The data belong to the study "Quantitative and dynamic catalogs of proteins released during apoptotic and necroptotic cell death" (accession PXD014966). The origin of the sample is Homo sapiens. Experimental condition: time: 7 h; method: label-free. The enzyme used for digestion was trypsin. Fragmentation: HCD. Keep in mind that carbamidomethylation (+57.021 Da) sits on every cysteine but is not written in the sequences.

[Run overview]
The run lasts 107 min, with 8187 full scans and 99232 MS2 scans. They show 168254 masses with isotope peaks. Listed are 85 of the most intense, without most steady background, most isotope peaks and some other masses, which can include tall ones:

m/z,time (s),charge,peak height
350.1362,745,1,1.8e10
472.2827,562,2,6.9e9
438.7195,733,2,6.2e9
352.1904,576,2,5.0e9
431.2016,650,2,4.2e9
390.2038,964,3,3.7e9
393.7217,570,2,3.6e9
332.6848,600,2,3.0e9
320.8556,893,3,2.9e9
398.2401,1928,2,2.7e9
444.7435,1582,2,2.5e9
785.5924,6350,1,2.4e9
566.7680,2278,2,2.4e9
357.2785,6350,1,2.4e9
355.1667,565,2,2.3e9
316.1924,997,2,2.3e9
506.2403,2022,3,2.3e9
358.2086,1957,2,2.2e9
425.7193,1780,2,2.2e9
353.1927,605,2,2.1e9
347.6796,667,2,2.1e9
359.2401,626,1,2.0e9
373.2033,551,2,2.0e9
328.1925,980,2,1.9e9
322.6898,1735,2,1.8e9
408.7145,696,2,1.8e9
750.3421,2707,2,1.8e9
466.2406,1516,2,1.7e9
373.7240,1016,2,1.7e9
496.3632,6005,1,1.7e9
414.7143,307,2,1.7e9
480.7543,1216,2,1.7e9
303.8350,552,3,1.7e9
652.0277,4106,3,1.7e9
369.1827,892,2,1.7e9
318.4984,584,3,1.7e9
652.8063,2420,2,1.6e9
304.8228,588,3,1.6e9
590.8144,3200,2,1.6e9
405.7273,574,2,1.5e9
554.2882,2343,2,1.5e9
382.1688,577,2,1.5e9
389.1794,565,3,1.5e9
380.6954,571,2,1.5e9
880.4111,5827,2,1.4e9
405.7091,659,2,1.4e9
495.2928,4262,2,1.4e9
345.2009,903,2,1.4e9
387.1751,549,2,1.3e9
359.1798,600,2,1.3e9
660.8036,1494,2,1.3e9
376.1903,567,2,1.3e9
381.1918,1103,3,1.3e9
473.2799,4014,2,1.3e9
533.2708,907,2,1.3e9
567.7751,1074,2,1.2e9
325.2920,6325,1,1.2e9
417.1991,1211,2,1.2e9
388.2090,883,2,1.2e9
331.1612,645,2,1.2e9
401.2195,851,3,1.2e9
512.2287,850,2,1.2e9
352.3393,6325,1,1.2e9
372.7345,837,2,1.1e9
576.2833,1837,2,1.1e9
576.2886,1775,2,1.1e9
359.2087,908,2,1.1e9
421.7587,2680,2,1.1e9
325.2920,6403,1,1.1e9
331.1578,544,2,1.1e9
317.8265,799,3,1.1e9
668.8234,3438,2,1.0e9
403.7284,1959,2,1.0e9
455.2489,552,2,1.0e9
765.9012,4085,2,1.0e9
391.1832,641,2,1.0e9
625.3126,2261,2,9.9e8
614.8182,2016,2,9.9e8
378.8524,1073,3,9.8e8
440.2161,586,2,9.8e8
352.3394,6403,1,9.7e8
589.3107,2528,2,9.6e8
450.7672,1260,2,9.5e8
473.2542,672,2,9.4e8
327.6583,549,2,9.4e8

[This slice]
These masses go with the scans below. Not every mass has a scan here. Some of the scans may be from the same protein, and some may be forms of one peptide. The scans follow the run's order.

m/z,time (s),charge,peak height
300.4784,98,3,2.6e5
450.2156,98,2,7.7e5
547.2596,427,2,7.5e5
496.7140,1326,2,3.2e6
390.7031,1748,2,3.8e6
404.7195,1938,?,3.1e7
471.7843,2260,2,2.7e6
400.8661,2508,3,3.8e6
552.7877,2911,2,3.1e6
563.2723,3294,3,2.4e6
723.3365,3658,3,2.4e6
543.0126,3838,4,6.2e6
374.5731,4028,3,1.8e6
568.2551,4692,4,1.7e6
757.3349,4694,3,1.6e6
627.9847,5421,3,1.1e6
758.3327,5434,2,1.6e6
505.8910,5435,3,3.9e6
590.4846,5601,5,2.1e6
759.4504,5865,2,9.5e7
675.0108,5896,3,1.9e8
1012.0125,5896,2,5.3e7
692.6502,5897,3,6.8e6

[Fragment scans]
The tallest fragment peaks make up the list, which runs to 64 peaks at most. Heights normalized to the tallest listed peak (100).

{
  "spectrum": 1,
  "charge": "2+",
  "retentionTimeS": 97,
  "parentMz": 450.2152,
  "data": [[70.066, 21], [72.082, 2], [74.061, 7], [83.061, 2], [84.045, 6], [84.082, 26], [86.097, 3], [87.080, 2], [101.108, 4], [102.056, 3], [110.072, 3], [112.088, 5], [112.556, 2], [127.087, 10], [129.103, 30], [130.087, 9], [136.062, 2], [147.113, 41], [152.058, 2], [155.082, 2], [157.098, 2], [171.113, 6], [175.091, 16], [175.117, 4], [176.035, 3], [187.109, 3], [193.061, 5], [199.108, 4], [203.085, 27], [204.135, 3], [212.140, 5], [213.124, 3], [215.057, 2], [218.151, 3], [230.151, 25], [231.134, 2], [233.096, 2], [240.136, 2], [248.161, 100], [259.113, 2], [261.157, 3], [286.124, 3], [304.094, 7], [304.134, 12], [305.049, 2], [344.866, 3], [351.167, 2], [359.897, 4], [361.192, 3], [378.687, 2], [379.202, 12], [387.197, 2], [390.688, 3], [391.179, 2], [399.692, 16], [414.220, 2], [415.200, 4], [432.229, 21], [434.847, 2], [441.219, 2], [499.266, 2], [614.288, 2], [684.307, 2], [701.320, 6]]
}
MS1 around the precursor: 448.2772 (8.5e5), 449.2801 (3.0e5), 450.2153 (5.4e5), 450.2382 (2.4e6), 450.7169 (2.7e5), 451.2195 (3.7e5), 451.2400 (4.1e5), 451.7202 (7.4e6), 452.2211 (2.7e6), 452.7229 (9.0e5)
Identified fragments: 70.066 imm. P, 74.061 a1, 84.082 imm. K-NH3, 101.108 imm. K, 110.072 imm. H, 129.103 y1-H2O, 130.087 y1-NH3, 147.113 y1, 171.113 a2, 199.108 b2, 261.157 y2, 351.167 y6^2+, 390.688 y7-H2O^2+, 391.179 y7-NH3^2+, 399.692 y7^2+, 499.266 y4, 614.288 y5, 684.307 y6-NH3, 701.320 y6
Matches: {"TPSDTHNK": "99%"}

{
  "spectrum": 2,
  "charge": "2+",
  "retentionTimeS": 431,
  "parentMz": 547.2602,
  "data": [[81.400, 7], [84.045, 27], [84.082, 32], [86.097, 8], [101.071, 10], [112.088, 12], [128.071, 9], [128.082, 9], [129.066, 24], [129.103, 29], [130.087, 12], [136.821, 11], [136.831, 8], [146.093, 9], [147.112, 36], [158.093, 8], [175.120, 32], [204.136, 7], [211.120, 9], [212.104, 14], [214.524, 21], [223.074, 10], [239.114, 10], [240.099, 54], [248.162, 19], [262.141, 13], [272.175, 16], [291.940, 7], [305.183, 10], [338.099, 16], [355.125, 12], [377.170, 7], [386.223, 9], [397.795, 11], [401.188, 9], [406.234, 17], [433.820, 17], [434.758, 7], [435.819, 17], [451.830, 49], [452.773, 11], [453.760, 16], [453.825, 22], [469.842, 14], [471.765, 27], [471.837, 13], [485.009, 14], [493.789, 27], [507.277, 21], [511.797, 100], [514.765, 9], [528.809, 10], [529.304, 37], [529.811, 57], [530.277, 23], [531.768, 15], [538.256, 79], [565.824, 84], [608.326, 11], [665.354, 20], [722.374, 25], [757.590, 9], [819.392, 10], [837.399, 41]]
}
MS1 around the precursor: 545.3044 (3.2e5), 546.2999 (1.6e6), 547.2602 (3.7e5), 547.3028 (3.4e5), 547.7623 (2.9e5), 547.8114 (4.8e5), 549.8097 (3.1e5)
Identified fragments: 84.045 imm. Q-NH3, 84.082 imm. K-NH3, 101.071 a1, 129.103 y1-H2O, 130.087 y1-NH3, 147.112 y1, 239.114 b2-H2O, 240.099 b2-NH3, 248.162 y2, 355.125 b3-NH3, 406.234 y4, 507.277 y5, 538.256 p-H2O^2+, 608.326 y6, 665.354 y7, 722.374 y8, 819.392 y9-H2O, 837.399 y9
Matches: {"QQDGGTTGTTK": "99%"}

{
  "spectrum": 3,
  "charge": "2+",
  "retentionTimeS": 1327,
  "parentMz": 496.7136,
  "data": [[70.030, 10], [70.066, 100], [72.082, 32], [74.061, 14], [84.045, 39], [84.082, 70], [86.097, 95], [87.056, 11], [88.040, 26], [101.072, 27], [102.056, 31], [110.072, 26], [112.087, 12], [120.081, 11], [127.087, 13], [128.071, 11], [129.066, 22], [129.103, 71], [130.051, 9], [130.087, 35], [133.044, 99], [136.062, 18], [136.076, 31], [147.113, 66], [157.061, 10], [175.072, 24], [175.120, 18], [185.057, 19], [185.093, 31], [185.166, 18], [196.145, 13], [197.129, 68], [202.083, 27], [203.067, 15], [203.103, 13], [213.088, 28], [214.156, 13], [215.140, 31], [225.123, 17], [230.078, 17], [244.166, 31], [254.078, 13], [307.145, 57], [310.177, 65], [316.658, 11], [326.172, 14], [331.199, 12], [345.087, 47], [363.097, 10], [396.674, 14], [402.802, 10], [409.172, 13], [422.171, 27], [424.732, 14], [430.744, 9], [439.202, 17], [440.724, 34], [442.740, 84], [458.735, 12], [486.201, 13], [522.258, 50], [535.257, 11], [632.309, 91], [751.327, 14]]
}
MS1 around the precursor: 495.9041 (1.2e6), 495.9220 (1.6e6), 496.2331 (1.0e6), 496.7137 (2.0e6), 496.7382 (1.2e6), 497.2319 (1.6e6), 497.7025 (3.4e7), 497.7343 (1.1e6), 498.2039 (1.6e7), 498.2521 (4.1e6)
Identified fragments: 70.066 imm. P, 84.045 imm. E-H2O, 84.082 imm. K-NH3, 88.040 a1, 102.056 imm. E, 129.103 y1-H2O, 130.087 y1-NH3, 136.076 imm. Y, 147.113 y1, 185.093 a2, 213.088 b2, 244.166 y2, 439.202 y7^2+, 522.258 y4
Matches: {"DPEEDYPK": "99%"}
Further peaks fit a co-eluting peptide: DSCPLDCK, charge 2, m/z 497.70; its peaks: 203.067 b2, 307.145 y2, 363.097 b3, 422.171 y3, 535.257 y4, 632.309 y5

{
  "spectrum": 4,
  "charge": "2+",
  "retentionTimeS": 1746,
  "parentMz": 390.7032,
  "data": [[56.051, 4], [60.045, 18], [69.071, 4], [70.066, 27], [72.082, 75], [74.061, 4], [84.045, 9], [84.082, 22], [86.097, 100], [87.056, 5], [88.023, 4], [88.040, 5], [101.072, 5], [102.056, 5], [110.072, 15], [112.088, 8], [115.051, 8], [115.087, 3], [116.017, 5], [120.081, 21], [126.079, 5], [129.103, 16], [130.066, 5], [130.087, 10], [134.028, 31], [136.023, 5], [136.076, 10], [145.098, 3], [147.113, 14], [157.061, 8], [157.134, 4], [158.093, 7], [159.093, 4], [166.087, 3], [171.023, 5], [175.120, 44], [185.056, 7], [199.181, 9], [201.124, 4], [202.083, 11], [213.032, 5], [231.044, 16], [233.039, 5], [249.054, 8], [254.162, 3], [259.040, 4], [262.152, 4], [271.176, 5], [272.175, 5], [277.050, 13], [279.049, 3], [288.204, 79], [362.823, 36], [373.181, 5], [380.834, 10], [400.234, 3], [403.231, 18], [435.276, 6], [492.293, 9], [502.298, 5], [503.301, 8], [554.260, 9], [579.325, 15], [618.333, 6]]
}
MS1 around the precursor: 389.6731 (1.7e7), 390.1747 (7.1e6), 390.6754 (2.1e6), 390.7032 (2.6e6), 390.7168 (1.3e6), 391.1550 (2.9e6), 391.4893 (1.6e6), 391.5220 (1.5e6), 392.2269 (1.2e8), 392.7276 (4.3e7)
Identified fragments: 60.045 a1, 86.097 imm. L/I, 87.056 imm. N, 112.088 imm. R-NH3, 120.081 imm. F, 158.093 y1-NH3, 175.120 y1, 185.056 b2-NH3, 202.083 b2, 271.176 y2-NH3, 288.204 y2, 435.276 y3, 492.293 y4, 579.325 y5
Matches: {"SNSGFLR": "99%"}

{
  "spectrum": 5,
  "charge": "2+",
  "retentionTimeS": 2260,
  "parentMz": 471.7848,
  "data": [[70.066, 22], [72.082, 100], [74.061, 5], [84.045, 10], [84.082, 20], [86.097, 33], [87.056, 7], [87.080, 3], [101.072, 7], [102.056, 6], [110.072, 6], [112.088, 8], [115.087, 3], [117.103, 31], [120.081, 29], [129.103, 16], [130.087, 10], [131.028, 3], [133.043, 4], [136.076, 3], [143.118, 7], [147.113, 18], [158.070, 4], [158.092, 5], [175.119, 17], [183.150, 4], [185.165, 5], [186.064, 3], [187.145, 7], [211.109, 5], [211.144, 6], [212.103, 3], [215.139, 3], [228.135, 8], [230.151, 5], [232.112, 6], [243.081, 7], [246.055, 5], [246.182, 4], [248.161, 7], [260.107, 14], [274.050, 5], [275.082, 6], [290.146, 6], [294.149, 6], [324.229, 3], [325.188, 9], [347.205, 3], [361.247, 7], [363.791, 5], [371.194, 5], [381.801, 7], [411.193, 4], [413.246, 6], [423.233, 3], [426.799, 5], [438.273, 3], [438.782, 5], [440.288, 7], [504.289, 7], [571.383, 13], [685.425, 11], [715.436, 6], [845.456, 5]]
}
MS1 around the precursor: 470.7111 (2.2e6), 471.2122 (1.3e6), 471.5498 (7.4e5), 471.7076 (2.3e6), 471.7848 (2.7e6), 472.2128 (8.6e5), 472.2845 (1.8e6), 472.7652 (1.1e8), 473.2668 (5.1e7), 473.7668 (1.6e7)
Identified fragments: 72.082 imm. V, 84.045 imm. E-H2O, 84.082 imm. K-NH3, 86.097 imm. L/I, 101.072 imm. Q, 102.056 imm. E, 129.103 y1-H2O, 130.087 y1-NH3, 147.113 y1, 211.109 b2-NH3, 228.135 b2, 246.182 y2, 371.194 QEI internal, 413.246 y7-H2O^2+, 440.288 IQVV internal, 715.436 y6
Matches: {"VQEIQVVK": "90%"}
Further peaks fit a co-eluting peptide: VCNPIITK, charge 2, m/z 472.77; its peaks: 248.161 y2, 260.107 b2, 361.247 y3, 571.383 y5, 685.425 y6, 845.456 y7

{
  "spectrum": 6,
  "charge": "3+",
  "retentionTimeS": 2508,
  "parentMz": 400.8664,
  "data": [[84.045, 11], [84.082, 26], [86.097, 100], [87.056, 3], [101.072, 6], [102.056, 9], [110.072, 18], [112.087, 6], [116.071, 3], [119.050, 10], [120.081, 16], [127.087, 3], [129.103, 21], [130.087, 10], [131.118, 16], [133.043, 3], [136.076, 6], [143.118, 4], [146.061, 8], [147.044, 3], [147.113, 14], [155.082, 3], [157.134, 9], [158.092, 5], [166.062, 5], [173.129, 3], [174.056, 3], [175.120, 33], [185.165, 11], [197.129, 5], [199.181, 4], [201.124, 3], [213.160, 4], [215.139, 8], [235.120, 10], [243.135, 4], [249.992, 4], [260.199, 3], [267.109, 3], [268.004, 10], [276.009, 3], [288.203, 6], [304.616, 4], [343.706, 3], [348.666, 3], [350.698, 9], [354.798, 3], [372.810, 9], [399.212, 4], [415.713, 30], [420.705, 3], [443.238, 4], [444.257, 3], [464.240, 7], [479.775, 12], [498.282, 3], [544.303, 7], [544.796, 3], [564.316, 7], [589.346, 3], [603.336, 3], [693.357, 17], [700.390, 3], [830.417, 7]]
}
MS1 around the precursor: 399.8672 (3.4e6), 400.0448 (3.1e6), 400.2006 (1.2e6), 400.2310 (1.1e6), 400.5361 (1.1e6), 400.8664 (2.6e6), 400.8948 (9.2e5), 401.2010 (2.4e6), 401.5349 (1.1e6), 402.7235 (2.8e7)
Identified fragments: 84.045 imm. E-H2O, 86.097 imm. L/I, 102.056 imm. E, 110.072 imm. H, 112.087 imm. R-NH3, 120.081 imm. F, 133.043 imm. C(cam), 158.092 y1-NH3, 175.120 y1, 235.120 PH internal, 267.109 HE internal, 288.203 y2, 415.713 y6^2+, 464.240 y7^2+, 564.316 y4, 693.357 y5, 830.417 y6
Matches: {"LCPHEEFLR": "99%"}

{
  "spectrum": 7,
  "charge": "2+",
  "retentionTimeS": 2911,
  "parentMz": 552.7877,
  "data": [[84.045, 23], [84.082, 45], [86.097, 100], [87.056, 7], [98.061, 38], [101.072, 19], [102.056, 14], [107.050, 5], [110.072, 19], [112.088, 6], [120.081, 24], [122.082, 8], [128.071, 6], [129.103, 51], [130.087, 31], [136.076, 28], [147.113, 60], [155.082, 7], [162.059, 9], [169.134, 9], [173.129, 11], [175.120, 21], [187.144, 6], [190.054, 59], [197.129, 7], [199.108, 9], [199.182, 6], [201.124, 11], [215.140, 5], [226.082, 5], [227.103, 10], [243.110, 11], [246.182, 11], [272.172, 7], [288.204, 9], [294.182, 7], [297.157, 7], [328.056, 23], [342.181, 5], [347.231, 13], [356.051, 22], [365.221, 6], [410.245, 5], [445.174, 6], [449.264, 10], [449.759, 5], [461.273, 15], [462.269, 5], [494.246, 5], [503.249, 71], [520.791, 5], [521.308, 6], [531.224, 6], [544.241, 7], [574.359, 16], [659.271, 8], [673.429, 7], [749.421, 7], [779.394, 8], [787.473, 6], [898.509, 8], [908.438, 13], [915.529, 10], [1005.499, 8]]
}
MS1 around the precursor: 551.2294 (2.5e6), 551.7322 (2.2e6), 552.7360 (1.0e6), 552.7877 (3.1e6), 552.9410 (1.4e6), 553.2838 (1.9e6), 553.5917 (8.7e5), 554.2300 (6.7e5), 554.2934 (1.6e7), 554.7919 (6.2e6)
Identified fragments: 84.045 imm. Q-NH3, 84.082 imm. K-NH3, 86.097 imm. L/I, 87.056 imm. N, 101.072 imm. Q, 129.103 y1-H2O, 130.087 y1-NH3, 147.113 y1, 162.059 a1, 190.054 b1, 246.182 y2, 342.181 QNV internal, 347.231 y3, 449.264 y8-H2O^2+, 449.759 y8-NH3^2+, 461.273 y4, 520.791 p-CH4SO^2+, 531.224 b4, 574.359 y5, 673.429 y6, 787.473 y7, 898.509 y8-NH3, 915.529 y8
Matches: {"(+42.01)-M(+15.99)QNVINTVK": "99%"}

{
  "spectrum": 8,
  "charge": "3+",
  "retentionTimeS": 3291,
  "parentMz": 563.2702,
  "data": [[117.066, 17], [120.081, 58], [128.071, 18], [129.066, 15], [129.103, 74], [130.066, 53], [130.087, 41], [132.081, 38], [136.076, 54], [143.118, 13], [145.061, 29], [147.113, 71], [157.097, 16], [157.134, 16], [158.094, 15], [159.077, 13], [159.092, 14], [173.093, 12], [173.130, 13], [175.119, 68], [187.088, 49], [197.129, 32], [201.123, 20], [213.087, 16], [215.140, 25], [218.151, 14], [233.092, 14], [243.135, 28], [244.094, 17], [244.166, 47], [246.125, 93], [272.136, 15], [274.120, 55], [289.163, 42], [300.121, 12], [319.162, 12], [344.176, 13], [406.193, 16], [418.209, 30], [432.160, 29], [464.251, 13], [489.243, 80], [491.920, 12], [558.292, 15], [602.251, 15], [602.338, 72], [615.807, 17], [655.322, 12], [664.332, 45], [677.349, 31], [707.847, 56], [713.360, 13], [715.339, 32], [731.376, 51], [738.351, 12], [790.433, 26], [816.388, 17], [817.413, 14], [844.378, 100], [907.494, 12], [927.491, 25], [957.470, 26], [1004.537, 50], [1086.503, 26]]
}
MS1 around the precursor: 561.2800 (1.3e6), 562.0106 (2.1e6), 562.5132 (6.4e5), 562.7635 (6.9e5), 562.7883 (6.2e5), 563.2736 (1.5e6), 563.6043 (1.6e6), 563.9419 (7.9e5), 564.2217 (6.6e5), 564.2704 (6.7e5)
Identified fragments: 129.103 y1-H2O, 130.087 y1-NH3, 147.113 y1, 159.092 imm. W, 246.125 a2, 274.120 b2, 300.121 SPD internal, 319.162 y3, 406.193 y4, 464.251 y9^2+, 558.292 y11^2+, 615.807 y12^2+, 655.322 y13-H2O^2+, 664.332 y13^2+, 677.349 y7, 707.847 y14^2+, 790.433 y8, 927.491 y9
Matches: {"SWSPDSTHLLSASGDK": "99%"}

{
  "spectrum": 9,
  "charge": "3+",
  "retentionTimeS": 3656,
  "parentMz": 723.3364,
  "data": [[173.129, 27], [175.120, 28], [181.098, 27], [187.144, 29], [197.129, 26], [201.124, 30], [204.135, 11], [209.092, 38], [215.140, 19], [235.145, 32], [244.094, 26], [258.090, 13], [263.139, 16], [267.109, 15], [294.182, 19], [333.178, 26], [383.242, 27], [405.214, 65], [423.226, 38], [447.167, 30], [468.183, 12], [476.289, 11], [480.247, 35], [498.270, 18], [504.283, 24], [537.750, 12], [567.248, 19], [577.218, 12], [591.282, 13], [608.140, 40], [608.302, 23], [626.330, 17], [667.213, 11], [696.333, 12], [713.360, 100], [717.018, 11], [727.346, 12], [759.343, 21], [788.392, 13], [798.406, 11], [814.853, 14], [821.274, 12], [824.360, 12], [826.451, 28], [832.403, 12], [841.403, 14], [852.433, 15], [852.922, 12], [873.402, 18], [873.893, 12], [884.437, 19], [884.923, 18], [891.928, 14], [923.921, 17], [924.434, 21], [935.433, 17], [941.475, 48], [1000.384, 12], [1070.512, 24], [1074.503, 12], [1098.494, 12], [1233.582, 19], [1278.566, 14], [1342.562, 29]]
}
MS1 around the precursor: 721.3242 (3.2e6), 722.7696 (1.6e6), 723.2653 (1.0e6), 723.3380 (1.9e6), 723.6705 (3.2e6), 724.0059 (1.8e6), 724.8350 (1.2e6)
Identified fragments: 173.129 TV-CO internal, 181.098 a2, 187.144 LT-CO internal, 197.129 LT-H2O internal, 201.124 TV internal, 209.092 b2, 215.140 LT internal, 244.094 QD internal, 267.109 EH internal, 294.182 a3, 383.242 y3, 405.214 b4-H2O, 423.226 b4, 468.183 SQDH internal, 498.270 y4, 504.283 b5-H2O, 626.330 y5, 696.333 y6-NH3, 713.360 y6, 727.346 y12-CH4SO^2+, 759.343 y12^2+, 788.392 b7, 814.853 y13-H2O^2+, 826.451 y7, 841.403 y14-CH4SO^2+, 873.402 y14^2+, 891.928 y15-CH4SO^2+, 923.921 y15^2+, 935.433 b8, 941.475 y8, 1070.512 y9, 1098.494 b9, 1233.582 y10, 1278.566 b11-CH4SO, 1342.562 b11
Matches: {"(-17.03)-QPLTVEHM(+15.99)YEDISQDHVK": "99%"}

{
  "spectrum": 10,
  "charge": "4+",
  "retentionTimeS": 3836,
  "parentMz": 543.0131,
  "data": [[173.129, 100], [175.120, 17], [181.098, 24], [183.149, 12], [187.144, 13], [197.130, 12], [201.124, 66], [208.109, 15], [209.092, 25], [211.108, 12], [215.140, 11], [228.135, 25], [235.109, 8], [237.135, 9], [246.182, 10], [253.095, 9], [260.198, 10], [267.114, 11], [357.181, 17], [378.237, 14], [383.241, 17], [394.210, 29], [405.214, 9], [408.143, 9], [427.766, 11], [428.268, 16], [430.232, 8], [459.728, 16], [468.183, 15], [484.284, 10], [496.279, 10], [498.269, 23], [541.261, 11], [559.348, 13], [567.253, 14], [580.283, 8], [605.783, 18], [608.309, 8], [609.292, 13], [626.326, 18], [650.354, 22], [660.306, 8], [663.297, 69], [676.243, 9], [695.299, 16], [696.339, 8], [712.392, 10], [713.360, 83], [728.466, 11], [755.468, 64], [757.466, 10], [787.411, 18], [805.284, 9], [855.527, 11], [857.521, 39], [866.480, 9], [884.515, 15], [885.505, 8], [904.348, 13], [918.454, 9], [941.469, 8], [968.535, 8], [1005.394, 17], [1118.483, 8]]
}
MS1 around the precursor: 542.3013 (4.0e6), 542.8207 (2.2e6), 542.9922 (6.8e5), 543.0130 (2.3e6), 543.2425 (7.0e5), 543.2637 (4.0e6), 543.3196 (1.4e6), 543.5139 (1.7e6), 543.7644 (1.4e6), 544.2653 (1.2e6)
Against scan 9, this peptide measures about 1.04 Da heavier. Recurring here: that scan's y3, y4, y5, y6 and y8.
Identified fragments: 208.109 b2-H2O, 209.092 b2-NH3, 246.182 y2, 357.181 y6^2+, 383.241 y3, 394.210 b7-H2O^2+, 405.214 y7-NH3^2+, 408.143 YED internal, 459.728 b8-H2O^2+, 468.183 SQDH internal, 498.269 y4, 541.261 b9-H2O^2+, 605.783 b10-H2O^2+, 608.309 y5-H2O, 609.292 y5-NH3, 626.326 y5, 650.354 b6-H2O, 663.297 b11-H2O^2+, 696.339 y6-NH3, 713.360 y6, 787.411 b7-H2O, 918.454 b8-H2O, 941.469 y8
Matches: {"QPLTVEHMYEDISQDHVK": "90%"}

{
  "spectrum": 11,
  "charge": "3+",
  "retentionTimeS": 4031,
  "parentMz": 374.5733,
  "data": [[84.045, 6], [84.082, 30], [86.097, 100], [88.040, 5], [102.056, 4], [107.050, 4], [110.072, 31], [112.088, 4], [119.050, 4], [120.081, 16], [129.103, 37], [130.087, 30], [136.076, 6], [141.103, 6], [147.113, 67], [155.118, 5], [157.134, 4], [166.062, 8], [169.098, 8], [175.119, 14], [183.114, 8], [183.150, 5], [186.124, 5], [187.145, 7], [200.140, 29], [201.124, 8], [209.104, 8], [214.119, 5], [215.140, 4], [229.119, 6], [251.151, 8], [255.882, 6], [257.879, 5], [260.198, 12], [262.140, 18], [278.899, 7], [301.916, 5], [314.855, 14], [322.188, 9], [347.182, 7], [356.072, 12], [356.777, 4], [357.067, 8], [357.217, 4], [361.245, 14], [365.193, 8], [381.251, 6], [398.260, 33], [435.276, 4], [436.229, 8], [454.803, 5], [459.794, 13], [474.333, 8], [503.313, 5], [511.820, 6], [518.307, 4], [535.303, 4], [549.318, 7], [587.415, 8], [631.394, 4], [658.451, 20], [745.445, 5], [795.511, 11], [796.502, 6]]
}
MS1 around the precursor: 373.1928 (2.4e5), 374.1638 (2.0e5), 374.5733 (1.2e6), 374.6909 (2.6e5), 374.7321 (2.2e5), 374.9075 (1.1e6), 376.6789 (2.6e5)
Identified fragments: 84.082 imm. K-NH3, 86.097 imm. L/I, 110.072 imm. H, 129.103 y1-H2O, 130.087 y1-NH3, 147.113 y1, 186.124 a2, 187.145 IT-CO internal, 209.104 HA internal, 214.119 b2, 215.140 IT internal, 251.151 IH internal, 260.198 y2, 322.188 IHA internal, 361.245 y3, 365.193 NIH internal, 398.260 y7^2+, 435.276 IHAI internal, 436.229 NIHA internal, 454.803 y8^2+, 474.333 y4, 503.313 y9-NH3^2+, 511.820 y9^2+, 535.303 b5, 587.415 y5, 658.451 y6, 795.511 y7
Matches: {"VNIHAIITLK": "99%"}

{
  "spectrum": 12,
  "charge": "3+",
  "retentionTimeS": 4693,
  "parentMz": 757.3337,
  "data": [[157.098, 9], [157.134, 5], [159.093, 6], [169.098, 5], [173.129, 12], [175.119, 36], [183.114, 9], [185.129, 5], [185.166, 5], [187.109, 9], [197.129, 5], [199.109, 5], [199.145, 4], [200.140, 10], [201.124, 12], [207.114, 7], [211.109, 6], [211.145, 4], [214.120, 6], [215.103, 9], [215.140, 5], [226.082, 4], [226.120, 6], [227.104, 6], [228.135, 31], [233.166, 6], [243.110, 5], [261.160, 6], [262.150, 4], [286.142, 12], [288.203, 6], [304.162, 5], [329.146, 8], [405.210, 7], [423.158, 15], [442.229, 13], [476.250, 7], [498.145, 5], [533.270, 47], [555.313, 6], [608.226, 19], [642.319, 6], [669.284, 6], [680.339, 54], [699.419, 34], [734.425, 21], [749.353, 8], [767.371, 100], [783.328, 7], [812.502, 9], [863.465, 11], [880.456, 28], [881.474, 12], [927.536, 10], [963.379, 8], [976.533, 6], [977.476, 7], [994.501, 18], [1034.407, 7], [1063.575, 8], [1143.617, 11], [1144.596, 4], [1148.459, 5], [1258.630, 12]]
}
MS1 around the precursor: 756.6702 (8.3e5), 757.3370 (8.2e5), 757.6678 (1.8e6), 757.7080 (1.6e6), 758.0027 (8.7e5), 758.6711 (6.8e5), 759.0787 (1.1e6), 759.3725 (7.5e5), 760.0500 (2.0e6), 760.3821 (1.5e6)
Identified fragments: 173.129 LS-CO internal, 175.119 y1, 183.114 LS-H2O internal, 187.109 VD-CO internal, 200.140 a2, 201.124 LS internal, 211.109 b2-NH3, 211.145 IP internal, 214.120 NV internal, 215.103 VD internal, 228.135 b2, 243.110 NQ internal, 304.162 y2, 329.146 NVD internal, 405.210 y3, 442.229 b4, 476.250 y4, 533.270 y5, 555.313 b5, 680.339 y6, 749.353 y7-H2O, 767.371 y7, 880.456 y8, 963.379 b8, 977.476 y9-NH3, 994.501 y9, 1034.407 b9, 1148.459 b10
Matches: {"INVDIPEEANQNLSFGATER with an iron(III) ion in place of three protons (+52.911 Da) (unlocalised)": "90%"}

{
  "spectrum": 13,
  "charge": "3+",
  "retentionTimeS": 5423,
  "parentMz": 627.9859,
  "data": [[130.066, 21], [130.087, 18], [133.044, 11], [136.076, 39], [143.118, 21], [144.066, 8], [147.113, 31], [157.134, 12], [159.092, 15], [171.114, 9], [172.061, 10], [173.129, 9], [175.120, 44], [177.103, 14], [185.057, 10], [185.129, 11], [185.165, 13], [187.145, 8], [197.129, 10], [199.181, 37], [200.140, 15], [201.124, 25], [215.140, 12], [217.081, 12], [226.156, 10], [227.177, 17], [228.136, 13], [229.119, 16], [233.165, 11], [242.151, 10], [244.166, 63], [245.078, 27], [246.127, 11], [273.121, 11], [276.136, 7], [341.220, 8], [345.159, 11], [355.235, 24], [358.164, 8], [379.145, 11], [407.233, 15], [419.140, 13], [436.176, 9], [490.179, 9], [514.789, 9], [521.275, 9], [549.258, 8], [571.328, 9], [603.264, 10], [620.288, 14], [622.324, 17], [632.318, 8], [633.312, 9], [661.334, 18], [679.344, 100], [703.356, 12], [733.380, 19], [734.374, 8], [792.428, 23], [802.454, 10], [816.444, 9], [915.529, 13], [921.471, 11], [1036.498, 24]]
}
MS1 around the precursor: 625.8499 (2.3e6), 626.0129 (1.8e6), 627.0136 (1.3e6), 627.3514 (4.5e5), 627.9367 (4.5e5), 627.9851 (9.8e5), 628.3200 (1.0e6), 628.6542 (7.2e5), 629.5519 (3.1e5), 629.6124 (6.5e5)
Identified fragments: 130.087 y1-NH3, 133.044 imm. C(cam), 136.076 imm. Y, 143.118 LG-CO internal, 147.113 y1, 157.134 AI-CO internal, 171.114 LG internal, 185.129 AI internal, 199.181 a2, 201.124 ID-CO internal, 217.081 DE-CO internal, 226.156 y2-H2O, 227.177 b2, 229.119 ID internal, 242.151 IQ internal, 244.166 y2, 245.078 DE internal, 273.121 GTN internal, 276.136 QF internal, 345.159 CAI internal, 355.235 b3, 358.164 IDE internal, 379.145 FCA internal, 407.233 y3, 521.275 y4, 622.324 y5, 661.334 y6-H2O, 679.344 y6, 733.380 b6, 792.428 y7, 921.471 y8, 1036.498 y9
Matches: {"LIQFCAIDELGTNYPK": "99%"}

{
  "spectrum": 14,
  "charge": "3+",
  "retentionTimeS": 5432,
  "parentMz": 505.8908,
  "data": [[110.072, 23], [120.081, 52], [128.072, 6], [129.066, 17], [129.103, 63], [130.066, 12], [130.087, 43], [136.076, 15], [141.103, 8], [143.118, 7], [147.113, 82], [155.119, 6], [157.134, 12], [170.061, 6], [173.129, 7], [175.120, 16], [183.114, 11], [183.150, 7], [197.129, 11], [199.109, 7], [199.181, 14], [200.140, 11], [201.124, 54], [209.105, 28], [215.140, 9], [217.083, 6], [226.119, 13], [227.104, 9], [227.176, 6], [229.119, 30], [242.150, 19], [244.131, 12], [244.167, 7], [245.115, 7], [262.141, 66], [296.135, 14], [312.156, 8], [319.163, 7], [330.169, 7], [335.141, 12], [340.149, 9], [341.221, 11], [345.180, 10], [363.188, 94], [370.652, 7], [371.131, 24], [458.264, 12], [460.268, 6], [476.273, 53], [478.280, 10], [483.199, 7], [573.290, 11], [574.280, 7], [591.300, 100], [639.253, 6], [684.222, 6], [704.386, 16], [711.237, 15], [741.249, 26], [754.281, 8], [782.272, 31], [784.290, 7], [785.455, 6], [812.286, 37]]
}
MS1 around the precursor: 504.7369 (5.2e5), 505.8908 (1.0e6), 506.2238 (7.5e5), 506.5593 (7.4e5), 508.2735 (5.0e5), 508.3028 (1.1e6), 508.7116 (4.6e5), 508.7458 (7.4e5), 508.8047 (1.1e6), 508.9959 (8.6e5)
Identified fragments: 129.066 b2, 129.103 y1-H2O, 130.087 y1-NH3, 147.113 y1, 173.129 LS-CO internal, 183.114 LS-H2O internal, 197.129 LT-H2O internal, 199.181 LL-CO internal, 201.124 LS internal, 215.140 LT internal, 217.083 TD internal, 227.176 LL internal, 229.119 LD internal, 242.150 b3, 244.131 y2-H2O, 245.115 y2-NH3, 262.141 y2, 312.156 DLT-H2O internal, 330.169 DLT internal, 345.180 y3-H2O, 363.188 y3, 458.264 y4-H2O, 476.273 y4, 573.290 y5-H2O, 591.300 y5, 704.386 y6, 741.249 b7, 784.290 a8, 812.286 b8
Matches: {"GALLSMDALDLTDK, carrying an iron(III) ion in place of three protons (+52.911 Da) at an undetermined site": "90%"}

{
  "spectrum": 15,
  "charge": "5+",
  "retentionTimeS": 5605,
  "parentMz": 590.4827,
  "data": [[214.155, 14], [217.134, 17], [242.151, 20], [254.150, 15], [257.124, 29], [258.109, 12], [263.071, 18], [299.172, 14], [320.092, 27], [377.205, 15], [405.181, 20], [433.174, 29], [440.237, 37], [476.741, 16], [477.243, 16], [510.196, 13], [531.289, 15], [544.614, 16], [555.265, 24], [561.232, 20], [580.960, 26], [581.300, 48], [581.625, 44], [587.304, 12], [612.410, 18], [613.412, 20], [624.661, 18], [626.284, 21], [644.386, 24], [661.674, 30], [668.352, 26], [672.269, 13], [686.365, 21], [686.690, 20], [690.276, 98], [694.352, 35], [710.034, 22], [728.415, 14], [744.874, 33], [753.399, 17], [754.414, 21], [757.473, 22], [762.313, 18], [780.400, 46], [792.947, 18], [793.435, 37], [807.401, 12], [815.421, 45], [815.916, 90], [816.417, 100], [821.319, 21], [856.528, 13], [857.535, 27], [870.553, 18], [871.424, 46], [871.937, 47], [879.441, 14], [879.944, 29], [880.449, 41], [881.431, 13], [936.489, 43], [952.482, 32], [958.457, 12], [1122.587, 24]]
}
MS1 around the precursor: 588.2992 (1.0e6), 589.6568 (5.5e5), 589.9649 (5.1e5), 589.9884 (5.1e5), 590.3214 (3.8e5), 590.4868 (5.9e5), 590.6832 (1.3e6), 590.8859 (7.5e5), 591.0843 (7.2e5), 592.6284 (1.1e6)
Identified fragments: 214.155 LQ-CO internal, 242.151 LQ internal, 257.124 AGQ internal, 258.109 QE internal, 263.071 b2, 299.172 GLQ internal, 320.092 b3, 405.181 a4, 433.174 b4, 440.237 y3, 476.741 y7^2+, 477.243 y7^2+ M+1, 555.265 y4, 561.232 b5, 624.661 y16^3+, 626.284 b6-CH4SO, 668.352 y5, 672.269 b6-H2O, 686.365 y18^3+, 690.276 b6, 694.352 y11^2+, 710.034 y19^3+, 744.874 y12^2+, 780.400 y13^2+, 807.401 y14-NH3^2+, 815.421 y6, 815.916 y14^2+, 816.417 y14^2+ M+1, 821.319 b7, 871.424 y15-NH3^2+, 879.944 y15^2+, 880.449 y15^2+ M+1, 936.489 y16^2+, 952.482 y7, 1122.587 y9
Matches: {"DM(+15.99)GLQEMAGQLQAATHQGLHFIDQHR": "99%"}

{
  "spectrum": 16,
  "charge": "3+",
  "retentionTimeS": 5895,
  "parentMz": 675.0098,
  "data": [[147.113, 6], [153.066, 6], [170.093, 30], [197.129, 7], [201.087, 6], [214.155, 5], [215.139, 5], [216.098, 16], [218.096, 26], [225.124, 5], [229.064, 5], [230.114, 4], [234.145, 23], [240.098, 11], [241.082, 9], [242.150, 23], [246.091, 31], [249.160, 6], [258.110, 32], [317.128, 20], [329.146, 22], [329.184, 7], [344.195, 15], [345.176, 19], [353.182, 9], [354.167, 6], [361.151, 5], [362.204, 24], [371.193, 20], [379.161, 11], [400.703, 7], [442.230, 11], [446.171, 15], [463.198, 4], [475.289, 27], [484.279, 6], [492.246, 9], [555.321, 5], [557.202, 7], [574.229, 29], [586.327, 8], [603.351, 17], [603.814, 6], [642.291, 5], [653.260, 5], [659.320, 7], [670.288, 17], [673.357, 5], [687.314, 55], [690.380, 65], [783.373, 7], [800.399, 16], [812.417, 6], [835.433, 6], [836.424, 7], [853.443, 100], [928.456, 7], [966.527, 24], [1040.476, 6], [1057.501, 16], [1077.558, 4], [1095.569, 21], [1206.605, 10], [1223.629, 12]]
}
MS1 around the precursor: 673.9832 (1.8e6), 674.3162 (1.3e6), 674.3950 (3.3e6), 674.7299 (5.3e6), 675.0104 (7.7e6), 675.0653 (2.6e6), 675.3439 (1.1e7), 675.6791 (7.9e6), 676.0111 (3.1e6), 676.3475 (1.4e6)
Identified fragments: 147.113 y1, 201.087 AE internal, 214.155 QI-CO internal, 216.098 SQ internal, 218.096 a2, 229.064 b2-NH3, 230.114 EQ-CO internal, 234.145 y2, 240.098 EQ-H2O internal, 242.150 QI internal, 246.091 b2, 258.110 EQ internal, 317.128 b3, 329.146 AEQ internal, 329.184 SQI internal, 344.195 y3-H2O, 345.176 y3-NH3, 353.182 EQI-H2O internal, 361.151 YSQ-H2O internal, 362.204 y3, 371.193 EQI internal, 379.161 YSQ internal, 442.230 AEQI internal, 446.171 b4, 475.289 y4, 484.279 EQII internal, 492.246 IYSQ internal, 557.202 b5-NH3, 574.229 b5, 603.351 y5, 659.320 a6, 670.288 b6-NH3, 673.357 y6-NH3, 687.314 b6, 690.380 y6, 783.373 b7-NH3, 800.399 b7, 835.433 y7-H2O, 836.424 y7-NH3, 853.443 y7, 928.456 b8, 966.527 y8, 1040.476 b9-NH3, 1057.501 b9, 1077.558 y9-H2O, 1095.569 y9, 1206.605 y10-NH3, 1223.629 y10
Matches: {"NMAEQIIQEIYSQIQSK": "99%"}

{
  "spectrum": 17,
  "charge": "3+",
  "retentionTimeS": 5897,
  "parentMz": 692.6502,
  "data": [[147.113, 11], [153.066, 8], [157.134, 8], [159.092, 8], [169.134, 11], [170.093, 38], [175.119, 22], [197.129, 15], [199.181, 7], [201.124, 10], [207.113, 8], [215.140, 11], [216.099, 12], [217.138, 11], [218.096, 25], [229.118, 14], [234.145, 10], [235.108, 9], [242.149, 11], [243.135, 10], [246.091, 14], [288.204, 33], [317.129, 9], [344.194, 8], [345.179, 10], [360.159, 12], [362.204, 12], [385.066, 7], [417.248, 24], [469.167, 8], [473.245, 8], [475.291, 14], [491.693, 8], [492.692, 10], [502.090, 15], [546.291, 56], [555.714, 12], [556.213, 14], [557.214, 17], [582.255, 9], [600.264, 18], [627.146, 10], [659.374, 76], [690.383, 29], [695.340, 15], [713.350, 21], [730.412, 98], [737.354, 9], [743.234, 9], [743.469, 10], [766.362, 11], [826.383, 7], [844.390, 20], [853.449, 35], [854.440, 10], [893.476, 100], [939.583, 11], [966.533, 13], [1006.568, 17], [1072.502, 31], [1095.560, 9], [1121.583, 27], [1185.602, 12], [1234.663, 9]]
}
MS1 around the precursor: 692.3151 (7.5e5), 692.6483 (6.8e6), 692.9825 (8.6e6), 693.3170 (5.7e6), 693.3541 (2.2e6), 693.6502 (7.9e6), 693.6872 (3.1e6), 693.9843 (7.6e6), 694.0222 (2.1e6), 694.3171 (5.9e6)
Compared with scan 16, this peptide measures about 52.92 Da heavier. Shared peaks include that scan's y1, y2, y3, y4, y6, y7, y8 and y9. Moved by the same mass: scan 16's b5 to 627.146.
Identified fragments: 147.113 y1, 218.096 a2, 234.145 y2, 246.091 b2, 317.129 b3, 344.194 y3-H2O, 345.179 y3-NH3, 362.204 y3, 475.291 y4, 627.146 b5, 690.383 y6, 853.449 y7, 966.533 y8, 1095.560 y9
Matches: {"NMAEQIIQEIYSQIQSK, carrying an iron(III) ion in place of three protons (+52.911 Da) at an undetermined site": "90%"}

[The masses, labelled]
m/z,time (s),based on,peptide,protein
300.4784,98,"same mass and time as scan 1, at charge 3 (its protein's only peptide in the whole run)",TPSDTHNK,LIN37 (rests on one peptide)
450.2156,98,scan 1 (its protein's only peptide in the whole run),TPSDTHNK,LIN37 (rests on one peptide)
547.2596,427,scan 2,QQDGGTTGTTK,ASH2L
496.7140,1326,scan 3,DPEEDYPK,ASH2L
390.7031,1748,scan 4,SNSGFLR,UTP6
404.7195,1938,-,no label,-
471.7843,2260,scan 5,VQEIQVVK,MRPL19
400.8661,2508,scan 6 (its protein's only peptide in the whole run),LCPHEEFLR,CASP4 (rests on one peptide)
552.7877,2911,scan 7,(+42.01)-M(+15.99)QNVINTVK,ATG3
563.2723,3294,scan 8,SWSPDSTHLLSASGDK,WDR1
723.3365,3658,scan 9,(-17.03)-QPLTVEHM(+15.99)YEDISQDHVK,ATG3
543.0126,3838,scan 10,QPLTVEHMYEDISQDHVK,ATG3
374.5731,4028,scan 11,VNIHAIITLK,LRRC40
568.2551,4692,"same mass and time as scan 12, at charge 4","INVDIPEEANQNLSFGATER, carrying an iron(III) ion in place of three protons (+52.911 Da) at an undetermined site",LRRC40
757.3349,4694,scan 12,INVDIPEEANQNLSFGATER with an iron(III) ion in place of three protons (+52.911 Da); the site is not settled,LRRC40
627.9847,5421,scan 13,LIQFCAIDELGTNYPK,SAP30BP
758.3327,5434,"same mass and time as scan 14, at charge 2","GALLSMDALDLTDK plus an iron(III) ion in place of three protons (+52.911 Da), site not determined",PYCARD
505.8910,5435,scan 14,GALLSMDALDLTDK with an iron(III) ion in place of three protons (+52.911 Da); the site is not settled,PYCARD
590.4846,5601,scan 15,DM(+15.99)GLQEMAGQLQAATHQGLHFIDQHR,a variant or close relative of PYCARD
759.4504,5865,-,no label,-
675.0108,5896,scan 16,NMAEQIIQEIYSQIQSK,TKT
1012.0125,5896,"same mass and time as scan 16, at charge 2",NMAEQIIQEIYSQIQSK,TKT
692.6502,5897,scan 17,"NMAEQIIQEIYSQIQSK and an iron(III) ion in place of three protons (+52.911 Da), position not fixed by the fragments",TKT

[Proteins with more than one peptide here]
- Scans 2 and 3: 2 peptides of Set1/Ash2 histone methyltransferase complex subunit ASH2 (ASH2L, Q9UBL3). These scans cover residues 246-253 and 302-312 of its 628 residues.
- Scans 7, 9 and 10: 2 peptides of Ubiquitin-like-conjugating enzyme ATG3 (ATG3, Q9NT62). These scans cover residues 1-9 and 225-242 of its 314 residues.
- Scans 11 and 12: 2 peptides of Leucine-rich repeat-containing protein 40 (LRRC40, Q9H9A6). These scans cover residues 58-77 and 393-402 of its 602 residues.
- Scans 14 and 15: 2 peptides of Apoptosis-associated speck-like protein containing a CARD (PYCARD, Q9ULZ3) or of its close relatives.